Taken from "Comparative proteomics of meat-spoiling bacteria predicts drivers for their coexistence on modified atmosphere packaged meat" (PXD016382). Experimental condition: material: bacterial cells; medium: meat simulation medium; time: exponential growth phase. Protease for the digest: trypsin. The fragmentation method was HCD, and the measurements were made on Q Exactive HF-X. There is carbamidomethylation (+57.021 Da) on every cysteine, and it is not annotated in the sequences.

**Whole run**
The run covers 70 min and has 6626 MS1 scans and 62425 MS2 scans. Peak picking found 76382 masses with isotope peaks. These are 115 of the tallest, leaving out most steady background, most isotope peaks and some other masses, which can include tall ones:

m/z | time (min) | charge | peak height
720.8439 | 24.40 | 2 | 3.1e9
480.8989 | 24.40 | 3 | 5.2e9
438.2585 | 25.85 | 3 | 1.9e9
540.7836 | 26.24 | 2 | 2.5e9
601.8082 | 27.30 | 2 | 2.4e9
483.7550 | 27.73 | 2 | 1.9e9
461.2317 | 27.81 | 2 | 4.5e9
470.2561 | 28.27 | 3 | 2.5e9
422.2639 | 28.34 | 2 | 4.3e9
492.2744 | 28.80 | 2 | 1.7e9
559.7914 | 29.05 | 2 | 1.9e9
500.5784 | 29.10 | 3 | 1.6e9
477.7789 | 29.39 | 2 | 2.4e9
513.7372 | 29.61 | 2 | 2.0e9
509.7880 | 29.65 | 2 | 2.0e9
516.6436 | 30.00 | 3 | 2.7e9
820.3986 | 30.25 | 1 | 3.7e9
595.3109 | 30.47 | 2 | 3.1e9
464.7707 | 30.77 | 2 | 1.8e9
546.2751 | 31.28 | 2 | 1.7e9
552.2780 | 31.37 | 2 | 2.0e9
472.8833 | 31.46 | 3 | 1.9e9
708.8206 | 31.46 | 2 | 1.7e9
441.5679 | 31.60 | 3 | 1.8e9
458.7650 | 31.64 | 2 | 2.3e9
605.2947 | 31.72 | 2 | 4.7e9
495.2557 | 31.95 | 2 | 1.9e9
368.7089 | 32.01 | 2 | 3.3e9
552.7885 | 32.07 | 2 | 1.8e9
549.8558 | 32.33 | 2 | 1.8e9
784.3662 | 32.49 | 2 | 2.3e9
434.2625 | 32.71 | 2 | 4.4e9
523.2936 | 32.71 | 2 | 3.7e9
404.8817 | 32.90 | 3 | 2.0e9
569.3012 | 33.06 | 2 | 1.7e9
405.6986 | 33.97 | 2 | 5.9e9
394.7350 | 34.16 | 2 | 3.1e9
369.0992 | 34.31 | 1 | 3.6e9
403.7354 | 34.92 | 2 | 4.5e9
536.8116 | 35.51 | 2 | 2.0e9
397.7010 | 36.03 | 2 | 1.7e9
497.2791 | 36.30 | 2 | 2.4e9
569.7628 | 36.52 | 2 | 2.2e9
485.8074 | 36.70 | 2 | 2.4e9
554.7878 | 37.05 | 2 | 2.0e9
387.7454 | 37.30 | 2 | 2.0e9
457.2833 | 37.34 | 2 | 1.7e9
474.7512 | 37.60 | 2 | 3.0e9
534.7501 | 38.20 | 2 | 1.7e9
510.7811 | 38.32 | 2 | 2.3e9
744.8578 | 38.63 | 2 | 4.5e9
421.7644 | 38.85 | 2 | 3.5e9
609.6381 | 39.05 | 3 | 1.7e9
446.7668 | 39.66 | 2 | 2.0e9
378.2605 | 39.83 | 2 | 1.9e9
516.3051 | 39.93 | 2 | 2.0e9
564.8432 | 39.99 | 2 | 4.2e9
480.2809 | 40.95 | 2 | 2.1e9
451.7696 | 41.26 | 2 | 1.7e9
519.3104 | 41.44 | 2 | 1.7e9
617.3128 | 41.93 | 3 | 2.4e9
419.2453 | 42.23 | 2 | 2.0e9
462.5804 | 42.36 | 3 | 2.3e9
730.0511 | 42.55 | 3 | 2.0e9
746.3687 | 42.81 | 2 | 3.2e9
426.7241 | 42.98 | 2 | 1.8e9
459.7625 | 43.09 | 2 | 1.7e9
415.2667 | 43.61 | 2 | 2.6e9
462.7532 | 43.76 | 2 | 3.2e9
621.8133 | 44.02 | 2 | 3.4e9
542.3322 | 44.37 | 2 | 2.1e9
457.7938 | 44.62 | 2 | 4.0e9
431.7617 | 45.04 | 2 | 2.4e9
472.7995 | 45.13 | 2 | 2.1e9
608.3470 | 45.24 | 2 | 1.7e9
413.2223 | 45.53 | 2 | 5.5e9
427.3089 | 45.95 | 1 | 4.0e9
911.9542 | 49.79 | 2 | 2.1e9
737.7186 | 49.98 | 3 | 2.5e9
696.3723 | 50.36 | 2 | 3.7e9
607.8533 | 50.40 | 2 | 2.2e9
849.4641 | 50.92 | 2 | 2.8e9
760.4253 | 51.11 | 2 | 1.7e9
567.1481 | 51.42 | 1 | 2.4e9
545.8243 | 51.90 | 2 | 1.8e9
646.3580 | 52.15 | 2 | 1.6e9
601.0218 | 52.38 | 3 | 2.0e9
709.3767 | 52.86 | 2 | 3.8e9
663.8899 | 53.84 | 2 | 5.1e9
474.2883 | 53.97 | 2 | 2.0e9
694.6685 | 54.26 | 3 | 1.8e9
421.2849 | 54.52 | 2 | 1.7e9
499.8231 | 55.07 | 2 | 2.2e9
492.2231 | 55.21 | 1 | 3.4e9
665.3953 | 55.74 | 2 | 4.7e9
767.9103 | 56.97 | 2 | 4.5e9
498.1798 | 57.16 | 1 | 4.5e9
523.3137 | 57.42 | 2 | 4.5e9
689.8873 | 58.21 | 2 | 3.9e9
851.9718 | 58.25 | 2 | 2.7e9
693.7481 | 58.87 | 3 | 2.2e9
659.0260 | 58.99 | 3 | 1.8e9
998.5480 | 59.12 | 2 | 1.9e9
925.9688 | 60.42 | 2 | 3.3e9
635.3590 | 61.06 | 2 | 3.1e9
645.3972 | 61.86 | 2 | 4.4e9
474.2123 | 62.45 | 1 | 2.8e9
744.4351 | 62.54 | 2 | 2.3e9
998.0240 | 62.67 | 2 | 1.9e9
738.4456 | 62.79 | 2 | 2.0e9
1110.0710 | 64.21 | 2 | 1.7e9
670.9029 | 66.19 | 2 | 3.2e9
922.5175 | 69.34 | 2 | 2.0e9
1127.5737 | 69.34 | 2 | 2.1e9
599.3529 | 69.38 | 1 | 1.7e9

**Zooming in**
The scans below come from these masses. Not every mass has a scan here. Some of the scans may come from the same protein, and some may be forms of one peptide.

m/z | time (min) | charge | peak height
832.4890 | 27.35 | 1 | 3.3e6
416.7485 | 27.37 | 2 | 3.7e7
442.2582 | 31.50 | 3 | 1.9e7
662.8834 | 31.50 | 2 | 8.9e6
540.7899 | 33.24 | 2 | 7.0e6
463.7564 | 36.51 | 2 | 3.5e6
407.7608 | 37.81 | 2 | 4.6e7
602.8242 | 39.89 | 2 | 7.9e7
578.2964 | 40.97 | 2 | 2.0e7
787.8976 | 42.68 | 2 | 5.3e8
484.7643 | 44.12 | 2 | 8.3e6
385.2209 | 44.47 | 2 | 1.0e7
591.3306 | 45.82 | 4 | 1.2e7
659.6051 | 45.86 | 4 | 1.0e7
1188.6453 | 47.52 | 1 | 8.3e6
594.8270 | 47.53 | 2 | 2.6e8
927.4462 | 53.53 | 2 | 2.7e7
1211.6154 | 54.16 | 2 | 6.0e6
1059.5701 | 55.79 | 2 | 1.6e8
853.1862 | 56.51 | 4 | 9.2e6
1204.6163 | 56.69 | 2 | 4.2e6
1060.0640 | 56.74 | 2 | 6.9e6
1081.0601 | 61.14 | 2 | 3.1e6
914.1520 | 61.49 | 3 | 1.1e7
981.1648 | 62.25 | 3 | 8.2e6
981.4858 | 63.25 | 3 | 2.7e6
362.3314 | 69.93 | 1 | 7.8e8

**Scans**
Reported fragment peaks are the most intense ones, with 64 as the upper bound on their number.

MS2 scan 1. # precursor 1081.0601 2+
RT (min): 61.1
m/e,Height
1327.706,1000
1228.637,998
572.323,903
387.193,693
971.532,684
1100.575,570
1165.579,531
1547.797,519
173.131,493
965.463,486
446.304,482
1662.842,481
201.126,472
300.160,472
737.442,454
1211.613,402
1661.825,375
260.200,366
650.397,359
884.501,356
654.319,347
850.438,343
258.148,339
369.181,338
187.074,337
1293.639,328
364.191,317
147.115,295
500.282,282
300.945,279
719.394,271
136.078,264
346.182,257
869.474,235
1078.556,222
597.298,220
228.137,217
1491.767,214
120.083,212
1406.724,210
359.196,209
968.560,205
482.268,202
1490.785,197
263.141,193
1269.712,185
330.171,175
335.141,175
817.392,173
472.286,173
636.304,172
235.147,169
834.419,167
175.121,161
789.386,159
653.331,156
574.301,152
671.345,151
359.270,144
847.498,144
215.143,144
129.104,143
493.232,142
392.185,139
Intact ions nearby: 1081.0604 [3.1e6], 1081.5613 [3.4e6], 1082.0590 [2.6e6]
Explained peaks:
* 120.083 = F immonium
* 129.104 = y(1)-H2O
* 136.078 = Y immonium
* 147.115 = y(1)
* 173.131 = a(2)
* 187.074 = internal GE
* 201.126 = b(2)
* 228.137 = internal LN
* 258.148 = b(3)
* 260.200 = y(2)
* 300.160 = internal LGE
* 335.141 = internal NGY
* 359.196 = a(4)
* 359.270 = y(3)
* 369.181 = b(4)-H2O
* 387.193 = b(4)
* 446.304 = y(4)
* 472.286 = a(5)
* 482.268 = b(5)-H2O
* 500.282 = b(5)
* 597.298 = b(6)-NH3
* 650.397 = y(6)
* 653.331 = b(7)-H2O
* 654.319 = b(7)-NH3
* 671.345 = b(7)
* 884.501 = y(8)
* 971.532 = y(9)
* 1100.575 = y(10)
* 1211.613 = y(11)-NH3
* 1228.637 = y(11)
* 1327.706 = y(12)
* 1490.785 = y(13)
* 1547.797 = y(14)
* 1661.825 = y(15)
* 1662.842 = y(15) iso1
Candidate peptides: {"SLGELNGYVQESFSGFSVIK": 0.99}
Probably mixed in: VYTIDYLQSIDMFPQTAR (2+), giving y(1) 175.121, b(2) 263.141, b(3) 364.191, y(5) 572.323, y(6) 719.394, y(7) 850.438, y(8) 965.463, y(9) 1078.556, y(10) 1165.579, y(11) 1293.639, y(12) 1406.724

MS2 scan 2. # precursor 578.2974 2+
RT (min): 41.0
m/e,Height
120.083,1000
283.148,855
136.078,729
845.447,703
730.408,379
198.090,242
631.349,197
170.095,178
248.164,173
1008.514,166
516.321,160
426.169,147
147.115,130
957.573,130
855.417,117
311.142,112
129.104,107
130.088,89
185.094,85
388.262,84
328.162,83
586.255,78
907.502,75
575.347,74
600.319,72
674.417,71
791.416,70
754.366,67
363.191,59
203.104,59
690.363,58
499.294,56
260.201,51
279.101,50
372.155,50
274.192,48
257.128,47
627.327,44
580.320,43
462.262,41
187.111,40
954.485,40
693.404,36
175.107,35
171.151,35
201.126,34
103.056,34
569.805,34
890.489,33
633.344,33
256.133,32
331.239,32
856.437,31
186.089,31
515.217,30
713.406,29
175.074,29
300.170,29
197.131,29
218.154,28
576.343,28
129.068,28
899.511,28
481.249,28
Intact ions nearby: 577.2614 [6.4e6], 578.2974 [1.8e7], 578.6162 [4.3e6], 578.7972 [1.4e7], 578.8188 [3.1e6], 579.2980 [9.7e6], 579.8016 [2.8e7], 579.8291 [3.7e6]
Explained peaks:
* 120.083 = F immonium
* 129.068 = internal GA
* 129.104 = y(1)-H2O
* 130.088 = y(1)-NH3
* 136.078 = Y immonium
* 147.115 = y(1)
* 186.089 = internal QG
* 257.128 = internal QGA
* 260.201 = y(2)
* 279.101 = internal YD
* 283.148 = a(2)
* 311.142 = b(2)
* 331.239 = y(3)
* 372.155 = internal DQGA
* 388.262 = y(4)
* 426.169 = b(3)
* 499.294 = y(5)-NH3
* 516.321 = y(5)
* 631.349 = y(6)
* 845.447 = y(8)
* 1008.514 = y(9)
Candidate peptides: {"FYDVDQGAIK": 0.99}

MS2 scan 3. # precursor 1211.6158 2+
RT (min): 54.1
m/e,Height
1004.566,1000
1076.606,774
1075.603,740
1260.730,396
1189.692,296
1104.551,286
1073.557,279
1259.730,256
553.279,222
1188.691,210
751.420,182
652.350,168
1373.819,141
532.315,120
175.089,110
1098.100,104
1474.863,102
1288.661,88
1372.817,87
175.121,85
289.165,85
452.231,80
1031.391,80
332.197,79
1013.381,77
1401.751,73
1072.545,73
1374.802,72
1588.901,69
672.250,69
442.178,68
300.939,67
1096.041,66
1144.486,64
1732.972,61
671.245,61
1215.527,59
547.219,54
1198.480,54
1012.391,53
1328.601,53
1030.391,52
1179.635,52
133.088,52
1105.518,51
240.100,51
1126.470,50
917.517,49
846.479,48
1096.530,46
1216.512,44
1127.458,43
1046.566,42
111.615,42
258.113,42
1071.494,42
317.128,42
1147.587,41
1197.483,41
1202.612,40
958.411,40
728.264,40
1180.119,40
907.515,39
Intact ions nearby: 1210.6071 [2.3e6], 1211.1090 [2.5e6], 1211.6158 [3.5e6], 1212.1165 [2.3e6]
Explained peaks:
* 332.197 = y(3)
* 532.315 = y(5)
* 846.479 = y(8)
* 917.517 = y(9)
* 1046.566 = y(10)
* 1072.545 = y(20)-CH4SO^2
* 1096.041 = y(20)-NH3^2
* 1104.551 = y(20)^2
* 1202.612 = p-H2O^2
* 1288.661 = y(12)
* 1401.751 = y(13)
Candidate peptides: {"TLPNGYDM[Oxidation]ILNQEASNISLGQK": 0.90}

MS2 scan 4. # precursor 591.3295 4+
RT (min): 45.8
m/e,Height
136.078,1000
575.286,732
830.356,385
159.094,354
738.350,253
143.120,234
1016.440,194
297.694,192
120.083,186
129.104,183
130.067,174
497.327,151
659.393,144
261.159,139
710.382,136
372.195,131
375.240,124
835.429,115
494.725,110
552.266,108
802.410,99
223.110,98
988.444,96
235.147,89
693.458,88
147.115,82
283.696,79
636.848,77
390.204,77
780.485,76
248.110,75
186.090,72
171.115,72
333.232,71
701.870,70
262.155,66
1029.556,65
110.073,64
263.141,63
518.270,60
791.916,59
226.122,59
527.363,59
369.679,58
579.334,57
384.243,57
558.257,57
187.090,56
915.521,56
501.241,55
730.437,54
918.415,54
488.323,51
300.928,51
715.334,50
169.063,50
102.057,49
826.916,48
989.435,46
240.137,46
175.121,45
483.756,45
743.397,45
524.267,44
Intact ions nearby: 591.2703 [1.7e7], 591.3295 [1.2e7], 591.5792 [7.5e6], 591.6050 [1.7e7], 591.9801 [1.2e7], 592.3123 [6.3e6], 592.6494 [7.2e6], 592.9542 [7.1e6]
Explained peaks:
* 120.083 = F immonium
* 136.078 = Y immonium
* 175.121 = y(1)
* 262.155 = y(2)
* 297.694 = b(5)^2
* 375.240 = y(3)
* 384.243 = b(3)
* 488.323 = y(4)
* 497.327 = b(4)
* 579.334 = y(10)^2
* 636.848 = y(11)^2
* 659.393 = y(6)
* 693.458 = b(6)
* 701.870 = y(12)-NH3^2
* 710.382 = y(12)^2
* 780.485 = b(7)
* 791.916 = y(13)^2
* 826.916 = y(14)-NH3^2
* 835.429 = y(14)^2
* 915.521 = y(8)
* 1029.556 = y(9)
Candidate peptides: {"INRLPVSYFDKNQQGNILSR": 0.99}

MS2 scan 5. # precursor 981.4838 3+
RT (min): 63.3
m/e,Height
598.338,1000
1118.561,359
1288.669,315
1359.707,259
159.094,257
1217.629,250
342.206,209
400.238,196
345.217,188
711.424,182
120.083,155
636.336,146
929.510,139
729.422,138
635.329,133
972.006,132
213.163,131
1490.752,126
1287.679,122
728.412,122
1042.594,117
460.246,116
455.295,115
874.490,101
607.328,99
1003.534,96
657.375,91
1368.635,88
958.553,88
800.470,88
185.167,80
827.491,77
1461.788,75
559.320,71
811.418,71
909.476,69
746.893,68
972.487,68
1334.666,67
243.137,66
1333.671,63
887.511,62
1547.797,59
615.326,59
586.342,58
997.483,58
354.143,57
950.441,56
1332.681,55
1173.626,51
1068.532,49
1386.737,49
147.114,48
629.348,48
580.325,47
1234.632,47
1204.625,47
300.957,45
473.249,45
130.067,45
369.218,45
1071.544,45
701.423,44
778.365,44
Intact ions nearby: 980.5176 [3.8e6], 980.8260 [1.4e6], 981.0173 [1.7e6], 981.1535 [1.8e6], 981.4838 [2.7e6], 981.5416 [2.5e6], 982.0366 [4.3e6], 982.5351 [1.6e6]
Explained peaks:
* 120.083 = F immonium
* 147.114 = y(1)
* 159.094 = W immonium
* 345.217 = y(3)
* 460.246 = y(4)
* 559.320 = y(5)
* 607.328 = b(6)
* 729.422 = y(7)
* 811.418 = b(8)
* 929.510 = y(9)
* 997.483 = b(10)
* 1068.532 = b(11)
* 1368.635 = b(14)
Candidate peptides: {"HADLGIGFN[Deamidated]AANGEWVNM[Oxidation]VEAGIVDPTK": 0.70, "HADLGIGFN[Deamidated]AANGEW[Oxidation]VNMVEAGIVDPTK": 0.15}

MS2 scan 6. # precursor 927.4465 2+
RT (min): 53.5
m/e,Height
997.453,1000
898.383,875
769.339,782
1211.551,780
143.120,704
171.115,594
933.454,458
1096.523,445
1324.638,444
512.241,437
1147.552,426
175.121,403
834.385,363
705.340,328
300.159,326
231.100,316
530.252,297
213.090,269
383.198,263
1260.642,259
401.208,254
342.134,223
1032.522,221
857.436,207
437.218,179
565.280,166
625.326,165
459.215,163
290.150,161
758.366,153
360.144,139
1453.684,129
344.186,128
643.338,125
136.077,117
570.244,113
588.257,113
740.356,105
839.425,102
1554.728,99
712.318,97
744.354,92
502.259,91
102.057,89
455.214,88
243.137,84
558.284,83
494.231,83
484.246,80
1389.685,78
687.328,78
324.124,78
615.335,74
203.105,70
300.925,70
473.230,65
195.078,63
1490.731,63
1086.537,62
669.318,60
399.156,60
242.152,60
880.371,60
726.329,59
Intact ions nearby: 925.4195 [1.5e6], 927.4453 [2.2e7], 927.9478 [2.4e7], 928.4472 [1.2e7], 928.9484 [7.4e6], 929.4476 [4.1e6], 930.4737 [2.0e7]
Explained peaks:
* 102.057 = E immonium
* 143.120 = a(2)
* 171.115 = b(2)
* 175.121 = y(1)
* 203.105 = internal ET-CO
* 213.090 = internal ET-H2O
* 231.100 = internal ET
* 243.137 = internal IE
* 290.150 = y(2)
* 300.159 = b(3)
* 342.134 = internal ETE-H2O
* 344.186 = internal IET
* 360.144 = internal ETE
* 383.198 = b(4)-H2O
* 401.208 = b(4)
* 437.218 = y(3)
* 459.215 = internal TELD
* 473.230 = internal IETE
* 502.259 = a(5)
* 512.241 = b(5)-H2O
* 530.252 = b(5)
* 565.280 = y(4)
* 625.326 = b(6)-H2O
* 643.338 = b(6)
* 705.340 = y(6)-CH4SO
* 712.318 = y(5)
* 740.356 = b(7)-H2O
* 758.366 = b(7)
* 769.339 = y(6)
* 834.385 = y(7)-CH4SO
* 839.425 = b(8)-H2O
* 857.436 = b(8)
* 880.371 = y(7)-H2O
* 898.383 = y(7)
* 933.454 = y(8)-CH4SO
* 997.453 = y(8)
* 1032.522 = y(9)-CH4SO
* 1096.523 = y(9)
* 1147.552 = y(10)-CH4SO
* 1211.551 = y(10)
* 1260.642 = y(11)-CH4SO
* 1324.638 = y(11)
* 1389.685 = y(12)-CH4SO
* 1453.684 = y(12)
* 1490.731 = y(13)-CH4SO
* 1554.728 = y(13)
Candidate peptides: {"GIETELDVVEGM[Oxidation]QFDR": 0.99}

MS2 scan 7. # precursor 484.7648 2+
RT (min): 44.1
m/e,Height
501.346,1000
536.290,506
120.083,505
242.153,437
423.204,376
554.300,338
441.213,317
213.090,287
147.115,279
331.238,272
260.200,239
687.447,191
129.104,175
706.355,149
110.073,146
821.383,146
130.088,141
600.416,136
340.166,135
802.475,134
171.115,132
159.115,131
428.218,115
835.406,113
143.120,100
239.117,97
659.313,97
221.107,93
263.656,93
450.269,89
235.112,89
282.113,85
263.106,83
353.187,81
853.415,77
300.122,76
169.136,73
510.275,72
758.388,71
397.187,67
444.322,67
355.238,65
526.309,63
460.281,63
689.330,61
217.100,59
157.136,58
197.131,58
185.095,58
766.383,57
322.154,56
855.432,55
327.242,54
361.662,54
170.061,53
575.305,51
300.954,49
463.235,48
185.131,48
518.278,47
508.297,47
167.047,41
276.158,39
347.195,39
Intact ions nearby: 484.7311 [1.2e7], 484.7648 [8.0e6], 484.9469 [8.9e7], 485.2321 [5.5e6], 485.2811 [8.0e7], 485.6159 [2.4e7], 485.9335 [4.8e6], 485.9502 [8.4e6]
Explained peaks:
* 120.083 = F immonium
* 130.088 = y(1)-NH3
* 147.115 = y(1)
* 428.218 = y(7)^2
* 659.313 = y(5)
* 855.432 = y(7)
Candidate peptides: {"LPVSYFDK": 0.90}

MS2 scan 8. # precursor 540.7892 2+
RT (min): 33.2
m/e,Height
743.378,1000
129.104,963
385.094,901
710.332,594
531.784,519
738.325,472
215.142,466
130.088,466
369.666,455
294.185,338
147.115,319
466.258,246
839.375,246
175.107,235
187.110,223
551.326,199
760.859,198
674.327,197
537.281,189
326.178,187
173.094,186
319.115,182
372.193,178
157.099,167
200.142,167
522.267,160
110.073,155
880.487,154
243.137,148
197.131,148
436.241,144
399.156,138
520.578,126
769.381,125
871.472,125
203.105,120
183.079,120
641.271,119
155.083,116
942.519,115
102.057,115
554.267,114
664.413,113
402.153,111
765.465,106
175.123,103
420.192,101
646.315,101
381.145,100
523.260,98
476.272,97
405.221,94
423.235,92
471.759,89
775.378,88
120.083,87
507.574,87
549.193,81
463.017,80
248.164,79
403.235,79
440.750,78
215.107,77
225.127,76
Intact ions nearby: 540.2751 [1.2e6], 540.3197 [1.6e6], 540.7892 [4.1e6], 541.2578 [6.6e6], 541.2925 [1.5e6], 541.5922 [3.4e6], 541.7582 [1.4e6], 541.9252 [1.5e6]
Explained peaks:
* 102.057 = a(1)
* 120.083 = F immonium
* 129.104 = y(1)-H2O
* 130.088 = y(1)-NH3
* 147.115 = y(1)
* 173.094 = a(2)
* 183.079 = b(2)-H2O
* 294.185 = y(2)
* 399.156 = b(4)-H2O
* 405.221 = y(3)-H2O
* 440.750 = y(7)^2
* 476.272 = y(8)^2
* 531.784 = p-H2O^2
* 551.326 = y(4)
* 664.413 = y(5)
* 765.465 = y(6)
* 769.381 = b(7)-H2O
* 880.487 = y(7)
Candidate peptides: {"EADTLKEFK": 0.99}

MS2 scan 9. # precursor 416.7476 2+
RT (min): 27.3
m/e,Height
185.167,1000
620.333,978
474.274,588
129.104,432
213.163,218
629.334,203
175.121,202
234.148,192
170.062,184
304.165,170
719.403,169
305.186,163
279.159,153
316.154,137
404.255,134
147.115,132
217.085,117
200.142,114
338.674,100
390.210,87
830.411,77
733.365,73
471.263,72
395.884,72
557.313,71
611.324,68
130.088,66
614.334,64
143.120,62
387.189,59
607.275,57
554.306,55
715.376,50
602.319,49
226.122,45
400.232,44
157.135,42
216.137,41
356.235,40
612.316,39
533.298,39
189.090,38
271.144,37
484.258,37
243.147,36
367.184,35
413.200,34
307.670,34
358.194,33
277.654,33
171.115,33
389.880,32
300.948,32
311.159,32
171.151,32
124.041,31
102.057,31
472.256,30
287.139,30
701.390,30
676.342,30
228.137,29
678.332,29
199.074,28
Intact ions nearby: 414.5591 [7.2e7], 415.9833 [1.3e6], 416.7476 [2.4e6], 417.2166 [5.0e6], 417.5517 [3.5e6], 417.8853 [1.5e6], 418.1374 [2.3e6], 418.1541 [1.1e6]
Explained peaks:
* 102.057 = E immonium
* 129.104 = y(1)-H2O
* 130.088 = y(1)-NH3
* 143.120 = internal VA-CO
* 147.115 = y(1)
* 171.115 = internal VA
* 185.167 = a(2)
* 189.090 = internal SE-CO
* 199.074 = internal SE-H2O
* 213.163 = b(2)
* 216.137 = y(2)-H2O
* 217.085 = internal SE
* 234.148 = y(2)
* 305.186 = y(3)
* 316.154 = internal VSE
* 387.189 = internal SEVA
* 404.255 = y(4)
* 533.298 = y(5)
* 602.319 = y(6)-H2O
* 620.333 = y(6)
* 701.390 = y(7)-H2O
* 719.403 = y(7)
Candidate peptides: {"LVSEVASK": 0.99}

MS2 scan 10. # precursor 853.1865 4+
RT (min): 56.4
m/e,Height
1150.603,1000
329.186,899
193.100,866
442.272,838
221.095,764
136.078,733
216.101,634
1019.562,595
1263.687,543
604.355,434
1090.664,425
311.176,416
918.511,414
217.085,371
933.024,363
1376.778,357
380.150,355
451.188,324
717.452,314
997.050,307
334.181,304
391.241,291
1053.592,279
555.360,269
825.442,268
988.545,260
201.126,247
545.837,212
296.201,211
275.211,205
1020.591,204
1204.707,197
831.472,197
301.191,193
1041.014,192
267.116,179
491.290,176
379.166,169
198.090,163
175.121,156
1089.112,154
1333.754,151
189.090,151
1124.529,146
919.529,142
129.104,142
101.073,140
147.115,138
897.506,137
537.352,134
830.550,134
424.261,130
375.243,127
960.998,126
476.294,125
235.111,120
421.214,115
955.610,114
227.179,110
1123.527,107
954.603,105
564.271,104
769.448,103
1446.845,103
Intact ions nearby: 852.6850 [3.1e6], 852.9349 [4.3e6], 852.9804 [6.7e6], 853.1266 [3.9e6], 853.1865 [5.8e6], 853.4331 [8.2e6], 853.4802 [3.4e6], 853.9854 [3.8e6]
Explained peaks:
* 101.073 = Q immonium
* 129.104 = y(1)-H2O
* 136.078 = Y immonium
* 147.115 = y(1)
* 193.100 = a(2)
* 221.095 = b(2)
* 275.211 = y(2)
* 311.176 = internal LSQ-H2O
* 329.186 = internal LSQ
* 334.181 = b(3)
* 379.166 = internal SQY
* 421.214 = b(4)
* 491.290 = y(4)
* 545.837 = y(9)^2
* 830.550 = y(7)
* 1090.664 = y(9)
* 1204.707 = y(10)
* 1333.754 = y(11)
* 1446.845 = y(12)
Candidate peptides: {"GYLSQYM[Oxidation]VTDNDKMEAVLENPYILITDKK as its M+2 isotope": 0.50, "GYLSQYMVTDNDKM[Oxidation]EAVLENPYILITDKK as its M+2 isotope": 0.35}

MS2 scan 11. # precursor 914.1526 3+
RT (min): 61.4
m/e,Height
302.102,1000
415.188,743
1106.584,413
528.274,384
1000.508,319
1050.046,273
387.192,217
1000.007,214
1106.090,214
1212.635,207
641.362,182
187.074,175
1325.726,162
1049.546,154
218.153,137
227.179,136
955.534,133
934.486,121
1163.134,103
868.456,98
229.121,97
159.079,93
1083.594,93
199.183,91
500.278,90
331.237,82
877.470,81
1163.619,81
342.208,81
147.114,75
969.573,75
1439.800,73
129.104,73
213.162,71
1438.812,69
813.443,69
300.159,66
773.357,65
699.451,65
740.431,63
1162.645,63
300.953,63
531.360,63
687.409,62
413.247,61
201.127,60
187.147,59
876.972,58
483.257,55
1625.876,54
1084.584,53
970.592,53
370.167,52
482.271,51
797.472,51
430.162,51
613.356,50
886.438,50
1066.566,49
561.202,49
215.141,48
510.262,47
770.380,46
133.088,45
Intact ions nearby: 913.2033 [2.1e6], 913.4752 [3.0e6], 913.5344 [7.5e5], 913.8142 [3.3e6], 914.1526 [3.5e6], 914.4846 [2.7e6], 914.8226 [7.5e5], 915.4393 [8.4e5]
Explained peaks:
* 129.104 = y(1)-H2O
* 147.114 = y(1)
* 159.079 = a(2)
* 187.074 = b(2)
* 199.183 = internal LI-CO
* 201.127 = y(2)-NH3
* 213.162 = internal LV
* 218.153 = y(2)
* 227.179 = internal LI
* 229.121 = internal DL
* 300.159 = internal ADL
* 302.102 = b(3)
* 331.237 = y(3)
* 342.208 = internal DLI
* 387.192 = a(4)
* 413.247 = internal ADLI
* 415.188 = b(4)
* 430.162 = internal DQGE
* 500.278 = a(5)
* 510.262 = b(5)-H2O
* 528.274 = b(5)
* 531.360 = y(5)
* 641.362 = b(6)
* 740.431 = b(7)
* 868.456 = y(16)-NH3^2
* 876.972 = y(16)^2
* 877.470 = y(16)^2 iso1
* 934.486 = y(17)^2
* 955.534 = y(9)
* 1000.007 = y(18)^2
* 1000.508 = y(18)^2 iso1
* 1049.546 = y(19)^2
* 1050.046 = y(19)^2 iso1
* 1066.566 = y(10)-NH3
* 1083.594 = y(10)
* 1106.090 = y(20)^2
* 1106.584 = y(20)^2 iso1
* 1212.635 = y(11)
* 1325.726 = y(12)
* 1438.812 = y(13)
Candidate peptides: {"DADLILVMDQGEIIEQGTHESLLAK as its M+2 isotope": 0.99}

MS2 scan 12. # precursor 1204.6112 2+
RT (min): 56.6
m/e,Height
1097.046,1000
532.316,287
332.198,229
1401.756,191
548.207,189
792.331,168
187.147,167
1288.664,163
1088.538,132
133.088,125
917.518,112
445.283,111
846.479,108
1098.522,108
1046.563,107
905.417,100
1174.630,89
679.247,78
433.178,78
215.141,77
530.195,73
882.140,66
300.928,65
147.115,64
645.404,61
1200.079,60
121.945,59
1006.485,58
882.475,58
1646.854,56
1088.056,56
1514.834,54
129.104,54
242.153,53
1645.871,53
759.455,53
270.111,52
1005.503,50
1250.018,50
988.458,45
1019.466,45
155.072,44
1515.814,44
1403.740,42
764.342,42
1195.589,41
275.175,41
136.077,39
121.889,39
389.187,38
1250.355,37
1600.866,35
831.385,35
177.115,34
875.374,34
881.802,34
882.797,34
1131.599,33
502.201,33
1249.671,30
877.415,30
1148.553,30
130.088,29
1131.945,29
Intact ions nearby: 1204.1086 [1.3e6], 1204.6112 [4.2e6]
Explained peaks:
* 129.104 = y(1)-H2O
* 130.088 = y(1)-NH3
* 136.077 = Y immonium
* 147.115 = y(1)
* 187.147 = a(2)
* 215.141 = b(2)
* 270.111 = internal PN[Deamidated]G
* 275.175 = y(2)
* 332.198 = y(3)
* 433.178 = internal PN[Deamidated]GY
* 445.283 = y(4)
* 532.316 = y(5)
* 548.207 = internal PN[Deamidated]GYD
* 645.404 = y(6)
* 679.247 = internal PN[Deamidated]GYDM
* 759.455 = y(7)
* 846.479 = y(8)
* 875.374 = b(8)-H2O
* 917.518 = y(9)
* 988.458 = b(9)-H2O
* 1046.563 = y(10)
* 1088.538 = y(20)-NH3^2
* 1097.046 = y(20)^2
* 1174.630 = y(11)
* 1195.589 = p-NH3^2
* 1288.664 = y(12)
* 1401.756 = y(13)
* 1514.834 = y(14)
* 1645.871 = y(15)
Candidate peptides: {"TLPN[Deamidated]GYDMILNQEASNISLGQK as its M+1 isotope": 0.90}

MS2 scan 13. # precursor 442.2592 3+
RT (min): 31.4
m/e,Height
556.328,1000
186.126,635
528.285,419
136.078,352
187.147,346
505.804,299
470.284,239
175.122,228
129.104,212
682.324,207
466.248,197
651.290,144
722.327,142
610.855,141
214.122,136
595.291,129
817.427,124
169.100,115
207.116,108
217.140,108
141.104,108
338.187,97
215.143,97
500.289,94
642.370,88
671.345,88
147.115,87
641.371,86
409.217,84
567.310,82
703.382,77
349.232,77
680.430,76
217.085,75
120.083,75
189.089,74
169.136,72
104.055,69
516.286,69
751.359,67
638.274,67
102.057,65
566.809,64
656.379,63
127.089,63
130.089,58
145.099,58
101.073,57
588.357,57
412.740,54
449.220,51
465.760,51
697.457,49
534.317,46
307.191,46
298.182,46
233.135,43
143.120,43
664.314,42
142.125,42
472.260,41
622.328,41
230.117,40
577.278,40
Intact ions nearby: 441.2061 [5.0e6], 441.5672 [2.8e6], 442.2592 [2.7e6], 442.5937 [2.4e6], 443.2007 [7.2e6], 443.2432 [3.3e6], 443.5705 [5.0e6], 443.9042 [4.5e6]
Explained peaks:
* 175.122 = y(1)
* 186.126 = a(2)
* 214.122 = b(2)
* 230.117 = internal TAG
* 349.232 = y(6)^2
* 470.284 = y(9)^2
* 505.804 = y(10)^2
* 556.328 = y(11)^2
* 567.310 = b(12)-NH3^2
* 680.430 = y(6)-NH3
* 697.457 = y(6)
Candidate peptides: {"NVTAGANPVGIRR": 0.90}
Probably mixed in: LREEISEQYR (3+), giving y(2) 338.187, y(3) 466.248, b(4) 528.285, y(4) 595.291, b(5) 641.371, y(5) 682.324

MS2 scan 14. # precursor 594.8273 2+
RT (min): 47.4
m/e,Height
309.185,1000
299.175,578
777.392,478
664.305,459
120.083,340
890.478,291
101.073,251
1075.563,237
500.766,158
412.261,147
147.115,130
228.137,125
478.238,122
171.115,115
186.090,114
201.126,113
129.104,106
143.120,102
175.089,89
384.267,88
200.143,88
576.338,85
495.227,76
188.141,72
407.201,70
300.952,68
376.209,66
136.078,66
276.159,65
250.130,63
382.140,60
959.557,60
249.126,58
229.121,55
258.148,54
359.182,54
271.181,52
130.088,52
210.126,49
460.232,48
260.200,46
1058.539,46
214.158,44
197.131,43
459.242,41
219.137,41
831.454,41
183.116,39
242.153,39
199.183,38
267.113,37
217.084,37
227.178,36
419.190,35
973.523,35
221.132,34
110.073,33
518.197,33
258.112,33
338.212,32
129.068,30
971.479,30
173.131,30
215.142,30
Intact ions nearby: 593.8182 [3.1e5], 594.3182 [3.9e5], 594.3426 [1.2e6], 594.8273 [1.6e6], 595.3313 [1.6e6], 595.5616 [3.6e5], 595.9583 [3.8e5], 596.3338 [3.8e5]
Explained peaks:
* 101.073 = Q immonium
* 129.104 = y(1)-H2O
* 130.088 = y(1)-NH3
* 143.120 = a(2)
* 147.115 = y(1)
* 171.115 = b(2)
* 186.090 = internal GQ
* 199.183 = internal LI-CO
* 214.158 = internal QL-CO
* 227.178 = internal LI
* 242.153 = internal QL
* 258.112 = internal ADA
* 258.148 = y(2)-H2O
* 271.181 = a(3)
* 276.159 = y(2)
* 299.175 = b(3)
* 384.267 = a(4)
* 407.201 = y(3)
* 412.261 = b(4)
* 460.232 = y(4)-H2O
* 478.238 = y(4)
* 500.766 = y(9)-H2O^2
* 664.305 = y(6)
* 777.392 = y(7)
* 890.478 = y(8)
* 1058.539 = y(10)-NH3
* 1075.563 = y(10)
Candidate peptides: {"IGQLIADAMEK": 0.99}

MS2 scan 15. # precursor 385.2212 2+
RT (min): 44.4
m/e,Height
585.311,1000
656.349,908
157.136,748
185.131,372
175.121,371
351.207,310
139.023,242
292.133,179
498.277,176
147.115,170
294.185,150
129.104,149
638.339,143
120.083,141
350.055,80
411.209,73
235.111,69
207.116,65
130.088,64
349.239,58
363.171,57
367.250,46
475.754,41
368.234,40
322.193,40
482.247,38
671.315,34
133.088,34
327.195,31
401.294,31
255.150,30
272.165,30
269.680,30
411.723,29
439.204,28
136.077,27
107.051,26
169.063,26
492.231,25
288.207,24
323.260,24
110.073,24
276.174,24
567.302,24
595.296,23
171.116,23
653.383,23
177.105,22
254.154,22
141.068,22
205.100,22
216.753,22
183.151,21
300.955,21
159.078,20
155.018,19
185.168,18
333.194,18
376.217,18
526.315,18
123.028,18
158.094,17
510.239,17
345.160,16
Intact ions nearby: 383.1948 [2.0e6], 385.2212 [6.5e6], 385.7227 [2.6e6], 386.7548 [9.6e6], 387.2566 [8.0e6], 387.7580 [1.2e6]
Explained peaks:
* 120.083 = F immonium
* 129.104 = y(1)-H2O
* 130.088 = y(1)-NH3
* 141.068 = internal AS-H2O
* 147.115 = y(1)
* 157.136 = a(2)
* 159.078 = internal AS
* 177.105 = internal FG-CO
* 185.131 = b(2)
* 205.100 = internal FG
* 207.116 = internal SF-CO
* 235.111 = internal SF
* 254.154 = b(3)-H2O
* 272.165 = b(3)
* 276.174 = y(2)-H2O
* 292.133 = internal SFG
* 294.185 = y(2)
* 333.194 = y(3)-H2O
* 351.207 = y(3)
* 363.171 = internal ASFG
* 376.217 = p-H2O^2
* 439.204 = internal SFGF
* 498.277 = y(4)
* 567.302 = y(5)-H2O
* 585.311 = y(5)
* 638.339 = y(6)-H2O
* 656.349 = y(6)
Candidate peptides: {"LASFGFK": 0.99}

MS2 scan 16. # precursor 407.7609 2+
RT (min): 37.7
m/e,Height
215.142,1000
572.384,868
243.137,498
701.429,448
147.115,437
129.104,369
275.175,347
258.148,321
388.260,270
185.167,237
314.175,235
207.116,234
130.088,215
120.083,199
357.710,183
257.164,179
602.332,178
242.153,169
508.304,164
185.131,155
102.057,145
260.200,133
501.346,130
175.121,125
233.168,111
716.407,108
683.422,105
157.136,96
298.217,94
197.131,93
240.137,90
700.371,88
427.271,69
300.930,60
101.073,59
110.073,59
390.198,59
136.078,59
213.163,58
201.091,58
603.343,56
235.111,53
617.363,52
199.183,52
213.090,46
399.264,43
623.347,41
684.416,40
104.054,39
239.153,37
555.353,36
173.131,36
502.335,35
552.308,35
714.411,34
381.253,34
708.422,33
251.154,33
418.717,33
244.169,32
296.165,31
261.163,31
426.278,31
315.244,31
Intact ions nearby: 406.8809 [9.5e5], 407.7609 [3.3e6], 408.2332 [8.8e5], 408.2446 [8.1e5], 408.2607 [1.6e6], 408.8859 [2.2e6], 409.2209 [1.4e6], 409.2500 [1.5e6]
Explained peaks:
* 101.073 = Q immonium
* 102.057 = E immonium
* 129.104 = y(1)-H2O
* 130.088 = y(1)-NH3
* 147.115 = y(1)
* 157.136 = internal AL-CO
* 185.131 = internal AL
* 201.091 = internal EA
* 215.142 = a(2)
* 242.153 = internal IQ
* 243.137 = b(2)
* 257.164 = y(2)-H2O
* 258.148 = y(2)-NH3
* 275.175 = y(2)
* 296.165 = b(3)-H2O
* 298.217 = internal ALI
* 314.175 = b(3)
* 388.260 = y(3)
* 426.278 = internal ALIQ
* 501.346 = y(4)
* 555.353 = y(5)-NH3
* 572.384 = y(5)
* 683.422 = y(6)-H2O
* 701.429 = y(6)
Candidate peptides: {"LEALIQK": 0.99}

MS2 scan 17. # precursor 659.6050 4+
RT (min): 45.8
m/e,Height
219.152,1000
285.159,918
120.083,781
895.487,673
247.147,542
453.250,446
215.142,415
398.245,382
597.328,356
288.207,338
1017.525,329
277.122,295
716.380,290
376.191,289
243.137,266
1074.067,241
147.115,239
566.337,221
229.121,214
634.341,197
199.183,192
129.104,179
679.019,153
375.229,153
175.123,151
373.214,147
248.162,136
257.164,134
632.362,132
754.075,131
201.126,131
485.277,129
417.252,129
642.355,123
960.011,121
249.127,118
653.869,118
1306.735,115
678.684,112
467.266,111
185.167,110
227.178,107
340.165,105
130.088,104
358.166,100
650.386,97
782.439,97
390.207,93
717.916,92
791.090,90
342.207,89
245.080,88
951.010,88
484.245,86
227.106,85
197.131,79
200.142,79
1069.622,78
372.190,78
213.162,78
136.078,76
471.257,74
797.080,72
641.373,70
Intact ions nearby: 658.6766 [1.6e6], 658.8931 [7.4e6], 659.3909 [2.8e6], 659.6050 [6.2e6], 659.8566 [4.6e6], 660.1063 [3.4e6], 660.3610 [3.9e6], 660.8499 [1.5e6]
Explained peaks:
* 120.083 = F immonium
* 129.104 = y(1)-H2O
* 130.088 = y(1)-NH3
* 147.115 = y(1)
* 199.183 = internal IL-CO
* 201.126 = internal LD-CO
* 215.142 = internal EI-CO
* 219.152 = a(2)
* 227.106 = internal EP
* 227.178 = internal IL
* 229.121 = internal LD
* 243.137 = internal EI
* 245.080 = internal DE
* 247.147 = b(2)
* 249.127 = internal FE-CO
* 277.122 = internal FE
* 342.207 = internal ILD
* 358.166 = internal LDE
* 373.214 = y(3)
* 376.191 = b(3)
* 390.207 = internal FEI
* 484.245 = internal PEEK
* 597.328 = y(15)^3
* 653.869 = y(11)^2
* 678.684 = y(17)^3
* 679.019 = y(17)^3 iso1
* 716.380 = y(18)^3
* 717.916 = y(12)^2
* 754.075 = y(19)^3
* 782.439 = y(13)^2
* 895.487 = y(15)^2
* 951.010 = y(16)-H2O^2
* 960.011 = y(16)^2
* 1017.525 = y(17)^2
* 1074.067 = y(18)^2
* 1306.735 = y(11)
Candidate peptides: {"VFEILDEPEEKPDQVQRPLPEK": 0.99}

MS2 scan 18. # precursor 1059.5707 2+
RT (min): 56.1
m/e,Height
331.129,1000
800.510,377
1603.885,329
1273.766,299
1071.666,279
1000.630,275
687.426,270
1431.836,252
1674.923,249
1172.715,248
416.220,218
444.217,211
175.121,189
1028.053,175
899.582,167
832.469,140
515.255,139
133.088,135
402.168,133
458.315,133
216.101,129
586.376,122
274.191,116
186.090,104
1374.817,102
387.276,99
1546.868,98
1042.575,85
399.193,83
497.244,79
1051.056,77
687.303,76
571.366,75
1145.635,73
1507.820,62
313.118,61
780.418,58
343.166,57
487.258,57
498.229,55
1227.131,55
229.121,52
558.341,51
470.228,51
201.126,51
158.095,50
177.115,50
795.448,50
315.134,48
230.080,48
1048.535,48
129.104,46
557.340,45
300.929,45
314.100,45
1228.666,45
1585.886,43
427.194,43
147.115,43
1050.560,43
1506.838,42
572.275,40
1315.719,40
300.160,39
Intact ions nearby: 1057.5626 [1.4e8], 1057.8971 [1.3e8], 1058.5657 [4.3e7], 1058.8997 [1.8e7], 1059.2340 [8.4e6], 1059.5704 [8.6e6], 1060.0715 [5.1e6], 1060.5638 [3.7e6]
Explained peaks:
* 158.095 = y(1)-NH3
* 175.121 = y(1)
* 201.126 = internal TV
* 216.101 = b(2)
* 229.121 = internal DI
* 230.080 = internal ND
* 274.191 = y(2)
* 300.160 = internal DIA
* 313.118 = b(3)-H2O
* 314.100 = b(3)-NH3
* 331.129 = b(3)
* 343.166 = internal NDI
* 387.276 = y(3)
* 416.220 = a(4)
* 444.217 = b(4)
* 458.315 = y(4)
* 487.258 = a(5)
* 497.244 = b(5)-H2O
* 498.229 = b(5)-NH3
* 515.255 = b(5)
* 572.275 = b(6)
* 586.376 = y(5)
* 687.303 = b(7)
* 687.426 = y(6)
* 800.510 = y(7)
* 899.582 = y(8)
* 1000.630 = y(9)
* 1050.560 = p-H2O^2
* 1051.056 = p-NH3^2
* 1071.666 = y(10)
* 1172.715 = y(11)
* 1273.766 = y(12)
* 1374.817 = y(13)
* 1431.836 = y(14)
* 1546.868 = y(15)
* 1585.886 = y(16)-H2O
* 1603.885 = y(16)
* 1674.923 = y(17)
Candidate peptides: {"TNDIAGDGTTTATVLTQAIVR": 0.99}

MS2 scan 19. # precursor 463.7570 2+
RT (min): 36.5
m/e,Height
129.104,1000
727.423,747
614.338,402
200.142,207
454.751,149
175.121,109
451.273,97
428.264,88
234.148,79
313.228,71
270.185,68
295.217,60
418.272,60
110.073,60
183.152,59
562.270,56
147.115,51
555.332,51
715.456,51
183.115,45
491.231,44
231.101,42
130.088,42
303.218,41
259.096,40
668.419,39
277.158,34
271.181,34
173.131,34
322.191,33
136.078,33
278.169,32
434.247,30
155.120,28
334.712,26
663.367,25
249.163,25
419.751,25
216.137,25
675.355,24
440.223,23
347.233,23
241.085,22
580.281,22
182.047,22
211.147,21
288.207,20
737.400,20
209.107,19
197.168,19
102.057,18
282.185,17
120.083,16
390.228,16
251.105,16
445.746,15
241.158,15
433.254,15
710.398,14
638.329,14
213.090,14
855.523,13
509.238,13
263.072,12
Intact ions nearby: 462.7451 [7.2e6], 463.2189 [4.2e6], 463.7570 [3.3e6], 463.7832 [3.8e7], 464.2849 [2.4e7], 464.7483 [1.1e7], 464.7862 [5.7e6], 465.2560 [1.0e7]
Explained peaks:
* 102.057 = a(1)
* 110.073 = H immonium
* 129.104 = y(1)-H2O
* 130.088 = y(1)-NH3
* 147.115 = y(1)
* 216.137 = y(2)-H2O
* 231.101 = a(2)
* 234.148 = y(2)
* 241.085 = b(2)-H2O
* 259.096 = b(2)
* 278.169 = y(5)^2
* 322.191 = internal LHA
* 334.712 = y(6)^2
* 347.233 = y(3)
* 390.228 = y(7)-H2O^2
* 418.272 = y(4)
* 454.751 = p-H2O^2
* 491.231 = b(4)-H2O
* 509.238 = b(4)
* 555.332 = y(5)
* 562.270 = b(5)-H2O
* 580.281 = b(5)
* 668.419 = y(6)
* 675.355 = b(6)-H2O
Candidate peptides: {"EELHAISK": 0.99}

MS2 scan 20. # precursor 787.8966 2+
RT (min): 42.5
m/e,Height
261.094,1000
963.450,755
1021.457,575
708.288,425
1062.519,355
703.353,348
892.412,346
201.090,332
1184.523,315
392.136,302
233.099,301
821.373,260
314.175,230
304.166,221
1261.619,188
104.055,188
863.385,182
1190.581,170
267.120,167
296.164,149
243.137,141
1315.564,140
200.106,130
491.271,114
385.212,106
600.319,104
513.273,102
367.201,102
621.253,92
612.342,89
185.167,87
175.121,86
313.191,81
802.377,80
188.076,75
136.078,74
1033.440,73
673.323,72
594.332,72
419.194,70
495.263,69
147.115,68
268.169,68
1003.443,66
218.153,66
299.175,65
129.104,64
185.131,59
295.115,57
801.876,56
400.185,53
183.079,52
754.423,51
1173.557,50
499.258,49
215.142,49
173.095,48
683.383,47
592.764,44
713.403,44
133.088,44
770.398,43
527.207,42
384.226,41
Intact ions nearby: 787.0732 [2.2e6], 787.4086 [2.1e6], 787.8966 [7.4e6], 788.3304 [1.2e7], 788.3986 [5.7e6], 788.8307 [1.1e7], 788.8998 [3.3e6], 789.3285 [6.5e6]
Explained peaks:
* 173.095 = a(2)
* 175.121 = y(1)
* 183.079 = b(2)-H2O
* 185.131 = internal AI
* 200.106 = internal AQ
* 201.090 = b(2)
* 296.164 = b(3)-H2O
* 299.175 = internal AQV
* 304.166 = y(2)
* 313.191 = internal IAQ
* 314.175 = b(3)
* 367.201 = b(4)-H2O
* 384.226 = internal AIAQ
* 385.212 = b(4)
* 419.194 = y(3)
* 495.263 = b(5)-H2O
* 513.273 = b(5)
* 594.332 = b(6)-H2O
* 612.342 = b(6)
* 621.253 = y(5)
* 683.383 = b(7)
* 708.288 = y(6)
* 754.423 = b(8)
* 821.373 = y(7)
* 892.412 = y(8)
* 963.450 = y(9)
* 1062.519 = y(10)
* 1173.557 = y(11)-NH3
* 1190.581 = y(11)
* 1261.619 = y(12)
Candidate peptides: {"EAIAQVAAISSDDER": 0.99}
Probably mixed in: MEMYGTCPDCLAK (2+), giving y(1) 147.115, y(2) 218.153, b(2) 261.094, b(3) 392.136, y(4) 491.271, y(6) 703.353, y(7) 863.385, y(9) 1021.457, y(10) 1184.523, y(11) 1315.564

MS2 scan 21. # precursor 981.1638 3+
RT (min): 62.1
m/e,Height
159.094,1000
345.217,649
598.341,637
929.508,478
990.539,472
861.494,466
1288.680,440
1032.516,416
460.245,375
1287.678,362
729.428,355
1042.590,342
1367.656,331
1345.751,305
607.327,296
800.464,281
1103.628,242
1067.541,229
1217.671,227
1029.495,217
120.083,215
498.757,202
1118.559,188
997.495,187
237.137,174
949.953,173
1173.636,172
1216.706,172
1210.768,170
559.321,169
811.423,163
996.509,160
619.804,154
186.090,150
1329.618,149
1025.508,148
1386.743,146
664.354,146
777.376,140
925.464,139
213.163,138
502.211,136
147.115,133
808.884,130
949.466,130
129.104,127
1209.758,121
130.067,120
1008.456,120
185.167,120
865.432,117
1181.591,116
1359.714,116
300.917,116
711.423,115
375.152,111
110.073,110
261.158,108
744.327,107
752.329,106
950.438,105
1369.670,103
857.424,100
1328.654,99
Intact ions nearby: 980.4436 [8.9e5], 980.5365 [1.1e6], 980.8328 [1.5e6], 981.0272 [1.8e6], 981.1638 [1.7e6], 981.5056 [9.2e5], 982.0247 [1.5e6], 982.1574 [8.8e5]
Explained peaks:
* 110.073 = H immonium
* 120.083 = F immonium
* 129.104 = y(1)-H2O
* 147.115 = y(1)
* 159.094 = W immonium
* 345.217 = y(3)
* 460.245 = y(4)
* 498.757 = b(10)^2
* 559.321 = y(5)
* 607.327 = b(6)
* 619.804 = b(13)^2
* 664.354 = b(7)
* 711.423 = y(7)-H2O
* 729.428 = y(7)
* 777.376 = b(15)^2
* 800.464 = y(8)
* 811.423 = b(8)
* 925.464 = b(9)
* 929.508 = y(9)
* 996.509 = b(10)
* 1067.541 = b(11)
* 1181.591 = b(12)
* 1367.656 = b(14)
Candidate peptides: {"HADLGIGFNAANGEWVNM[Oxidation]VEAGIVDPTK": 0.90}
Probably mixed in: INNCIELIEPSIEFLR (2+), giving y(7) 861.494, y(8) 990.539, y(9) 1103.628, y(10) 1216.706, y(11) 1345.751

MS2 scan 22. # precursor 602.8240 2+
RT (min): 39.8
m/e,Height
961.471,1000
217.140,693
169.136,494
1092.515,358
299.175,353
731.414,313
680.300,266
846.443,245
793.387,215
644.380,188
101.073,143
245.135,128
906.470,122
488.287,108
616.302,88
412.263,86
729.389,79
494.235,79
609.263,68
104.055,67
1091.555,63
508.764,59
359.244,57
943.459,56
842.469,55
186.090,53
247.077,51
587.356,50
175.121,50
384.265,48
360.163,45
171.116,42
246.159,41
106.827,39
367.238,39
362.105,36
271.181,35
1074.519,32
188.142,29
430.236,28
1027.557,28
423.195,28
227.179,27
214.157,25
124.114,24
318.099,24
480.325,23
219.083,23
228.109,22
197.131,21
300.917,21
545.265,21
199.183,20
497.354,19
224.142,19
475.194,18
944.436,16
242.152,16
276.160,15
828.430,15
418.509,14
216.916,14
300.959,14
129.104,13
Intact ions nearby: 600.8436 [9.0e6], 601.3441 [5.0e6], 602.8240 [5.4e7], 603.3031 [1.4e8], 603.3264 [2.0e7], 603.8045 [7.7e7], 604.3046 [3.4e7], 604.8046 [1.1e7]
Relative to scan 14, the neutral mass is about 15.99 Da heavier. Shared peaks include scan 14's b(2), b(3), b(4) and y(2). Shifted by that mass: that scan's y(3) to 423.195, y(4) to 494.235, y(6) to 680.300, y(7) to 793.387, y(8) to 906.470.
Explained peaks:
* 101.073 = Q immonium
* 104.055 = M immonium
* 129.104 = y(1)-H2O
* 171.116 = b(2)
* 271.181 = a(3)
* 276.160 = y(2)
* 299.175 = b(3)
* 384.265 = a(4)
* 412.263 = b(4)
* 423.195 = y(3)
* 430.236 = y(4)-CH4SO
* 494.235 = y(4)
* 508.764 = y(9)-H2O^2
* 545.265 = y(5)-CH4SO
* 609.263 = y(5)
* 616.302 = y(6)-CH4SO
* 680.300 = y(6)
* 729.389 = y(7)-CH4SO
* 793.387 = y(7)
* 842.469 = y(8)-CH4SO
* 906.470 = y(8)
* 1027.557 = y(10)-CH4SO
* 1074.519 = y(10)-NH3
* 1091.555 = y(10)
Candidate peptides: {"IGQLIADAM[Oxidation]EK": 0.99}
Probably mixed in: IMDDSGVEIAR (2+), giving y(1) 175.121, b(2) 245.135, y(2) 246.159, y(3) 359.244, b(3) 360.163, b(4) 475.194, y(4) 488.287, y(5) 587.356, y(6) 644.380, y(7) 731.414, y(8) 846.443, y(9) 961.471, y(10) 1092.515

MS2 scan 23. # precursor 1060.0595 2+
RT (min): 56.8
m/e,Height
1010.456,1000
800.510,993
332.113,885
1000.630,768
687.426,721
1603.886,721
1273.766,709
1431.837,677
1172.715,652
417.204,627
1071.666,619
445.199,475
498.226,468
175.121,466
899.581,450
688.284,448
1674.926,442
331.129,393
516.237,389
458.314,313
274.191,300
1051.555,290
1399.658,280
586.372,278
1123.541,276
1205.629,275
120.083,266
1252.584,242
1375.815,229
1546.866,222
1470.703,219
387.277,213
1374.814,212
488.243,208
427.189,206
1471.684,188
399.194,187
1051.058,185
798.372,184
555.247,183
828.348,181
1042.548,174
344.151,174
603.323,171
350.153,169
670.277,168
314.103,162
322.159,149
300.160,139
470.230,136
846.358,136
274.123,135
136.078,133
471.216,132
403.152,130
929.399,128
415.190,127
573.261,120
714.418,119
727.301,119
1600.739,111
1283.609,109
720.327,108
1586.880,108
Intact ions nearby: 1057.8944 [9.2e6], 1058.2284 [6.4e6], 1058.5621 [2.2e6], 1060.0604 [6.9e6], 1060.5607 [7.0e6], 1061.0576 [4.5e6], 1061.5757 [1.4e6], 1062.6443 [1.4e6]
Relative to scan 18, the neutral mass is about 0.98 Da heavier. The peaks in common include that scan's y(10), y(11), y(12), y(13), y(14), y(15), y(16) and y(17). Moved by the same mass: scan 18's b(3) to 332.113, b(4) to 445.199, b(5) to 516.237, b(6) to 573.261, b(7) to 688.284.
Explained peaks:
* 175.121 = y(1)
* 274.191 = y(2)
* 300.160 = internal DIA
* 314.103 = b(3)-H2O
* 331.129 = internal GDGT
* 332.113 = b(3)
* 344.151 = internal N[Deamidated]DI
* 387.277 = y(3)
* 415.190 = internal N[Deamidated]DIA
* 417.204 = a(4)
* 427.189 = b(4)-H2O
* 445.199 = b(4)
* 458.314 = y(4)
* 488.243 = a(5)
* 498.226 = b(5)-H2O
* 516.237 = b(5)
* 555.247 = b(6)-H2O
* 573.261 = b(6)
* 586.372 = y(5)
* 670.277 = b(7)-H2O
* 687.426 = y(6)
* 688.284 = b(7)
* 727.301 = b(8)-H2O
* 800.510 = y(7)
* 828.348 = b(9)-H2O
* 846.358 = b(9)
* 899.581 = y(8)
* 929.399 = b(10)-H2O
* 1000.630 = y(9)
* 1051.058 = p-H2O^2
* 1051.555 = p-NH3^2
* 1071.666 = y(10)
* 1172.715 = y(11)
* 1273.766 = y(12)
* 1374.814 = y(13)
* 1375.815 = y(13) iso1
* 1431.837 = y(14)
* 1546.866 = y(15)
* 1603.886 = y(16)
* 1674.926 = y(17)
Candidate peptides: {"TN[Deamidated]DIAGDGTTTATVLTQAIVR": 0.98}

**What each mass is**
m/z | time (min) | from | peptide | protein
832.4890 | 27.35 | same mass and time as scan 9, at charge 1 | LVSEVASK | groL
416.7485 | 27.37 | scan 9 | LVSEVASK | groL
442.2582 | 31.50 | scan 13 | NVTAGANPVGIRR | groL
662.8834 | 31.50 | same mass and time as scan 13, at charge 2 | NVTAGANPVGIRR | groL
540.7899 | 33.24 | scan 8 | EADTLKEFK | ABC transporter ATP-binding protein (A0AAW9K380)
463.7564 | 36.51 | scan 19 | EELHAISK | groL
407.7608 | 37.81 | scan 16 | LEALIQK | ABC transporter ATP-binding protein (A0AAW9K380)
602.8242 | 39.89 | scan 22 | IGQLIADAM[Oxidation]EK | groL
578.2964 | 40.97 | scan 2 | FYDVDQGAIK | ABC transporter ATP-binding protein (A0AAW9K380)
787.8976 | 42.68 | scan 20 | EAIAQVAAISSDDER | groL
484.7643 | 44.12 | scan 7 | LPVSYFDK | ABC transporter ATP-binding protein (A0AAW9K380)
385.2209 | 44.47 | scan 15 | LASFGFK | ABC transporter ATP-binding protein (A0AAW9K380)
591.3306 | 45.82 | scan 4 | INRLPVSYFDKNQQGNILSR | ABC transporter ATP-binding protein (A0AAW9K380)
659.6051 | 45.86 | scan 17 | VFEILDEPEEKPDQVQRPLPEK | ABC transporter ATP-binding protein (A0AAW9K380)
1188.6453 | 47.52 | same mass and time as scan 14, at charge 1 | IGQLIADAMEK | groL
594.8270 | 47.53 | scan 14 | IGQLIADAMEK | groL
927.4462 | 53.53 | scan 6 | GIETELDVVEGM[Oxidation]QFDR | groL
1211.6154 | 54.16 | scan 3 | TLPNGYDM[Oxidation]ILNQEASNISLGQK | ABC transporter ATP-binding protein (A0AAW9K380)
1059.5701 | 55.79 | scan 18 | TNDIAGDGTTTATVLTQAIVR | groL
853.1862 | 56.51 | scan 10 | GYLSQYM[Oxidation]VTDNDKMEAVLENPYILITDKK as its M+2 isotope (site uncertain) | groL
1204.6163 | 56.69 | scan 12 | TLPN[Deamidated]GYDMILNQEASNISLGQK as its M+1 isotope | ABC transporter ATP-binding protein (A0AAW9K380)
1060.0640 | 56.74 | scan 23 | TN[Deamidated]DIAGDGTTTATVLTQAIVR | groL
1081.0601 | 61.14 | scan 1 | SLGELNGYVQESFSGFSVIK | ABC transporter ATP-binding protein (A0AAW9K380)
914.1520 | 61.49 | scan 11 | DADLILVMDQGEIIEQGTHESLLAK as its M+2 isotope | ABC transporter ATP-binding protein (A0AAW9K380)
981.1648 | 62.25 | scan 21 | HADLGIGFNAANGEWVNM[Oxidation]VEAGIVDPTK | a variant or close relative of groL
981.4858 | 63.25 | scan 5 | HADLGIGFN[Deamidated]AANGEWVNM[Oxidation]VEAGIVDPTK (site uncertain) | a variant or close relative of groL
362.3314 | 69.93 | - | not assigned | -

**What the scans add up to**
- Scans 1, 2, 3, 4, 7, 8, 11, 12, 15, 16 and 17: 10 peptides of ABC transporter ATP-binding protein (RAK27_16600, A0AAW9K380). These scans cover residues 115-134, 206-225, 230-238, 244-250, 325-346, 400-409, 472-493, 522-528 and 551-575 of its 592 residues.
- Scans 5, 6, 9, 10, 13, 14, 18, 19, 20, 21, 22 and 23: 9 peptides of Chaperonin GroEL (groL, A0AAW9JW03) or of its close relatives.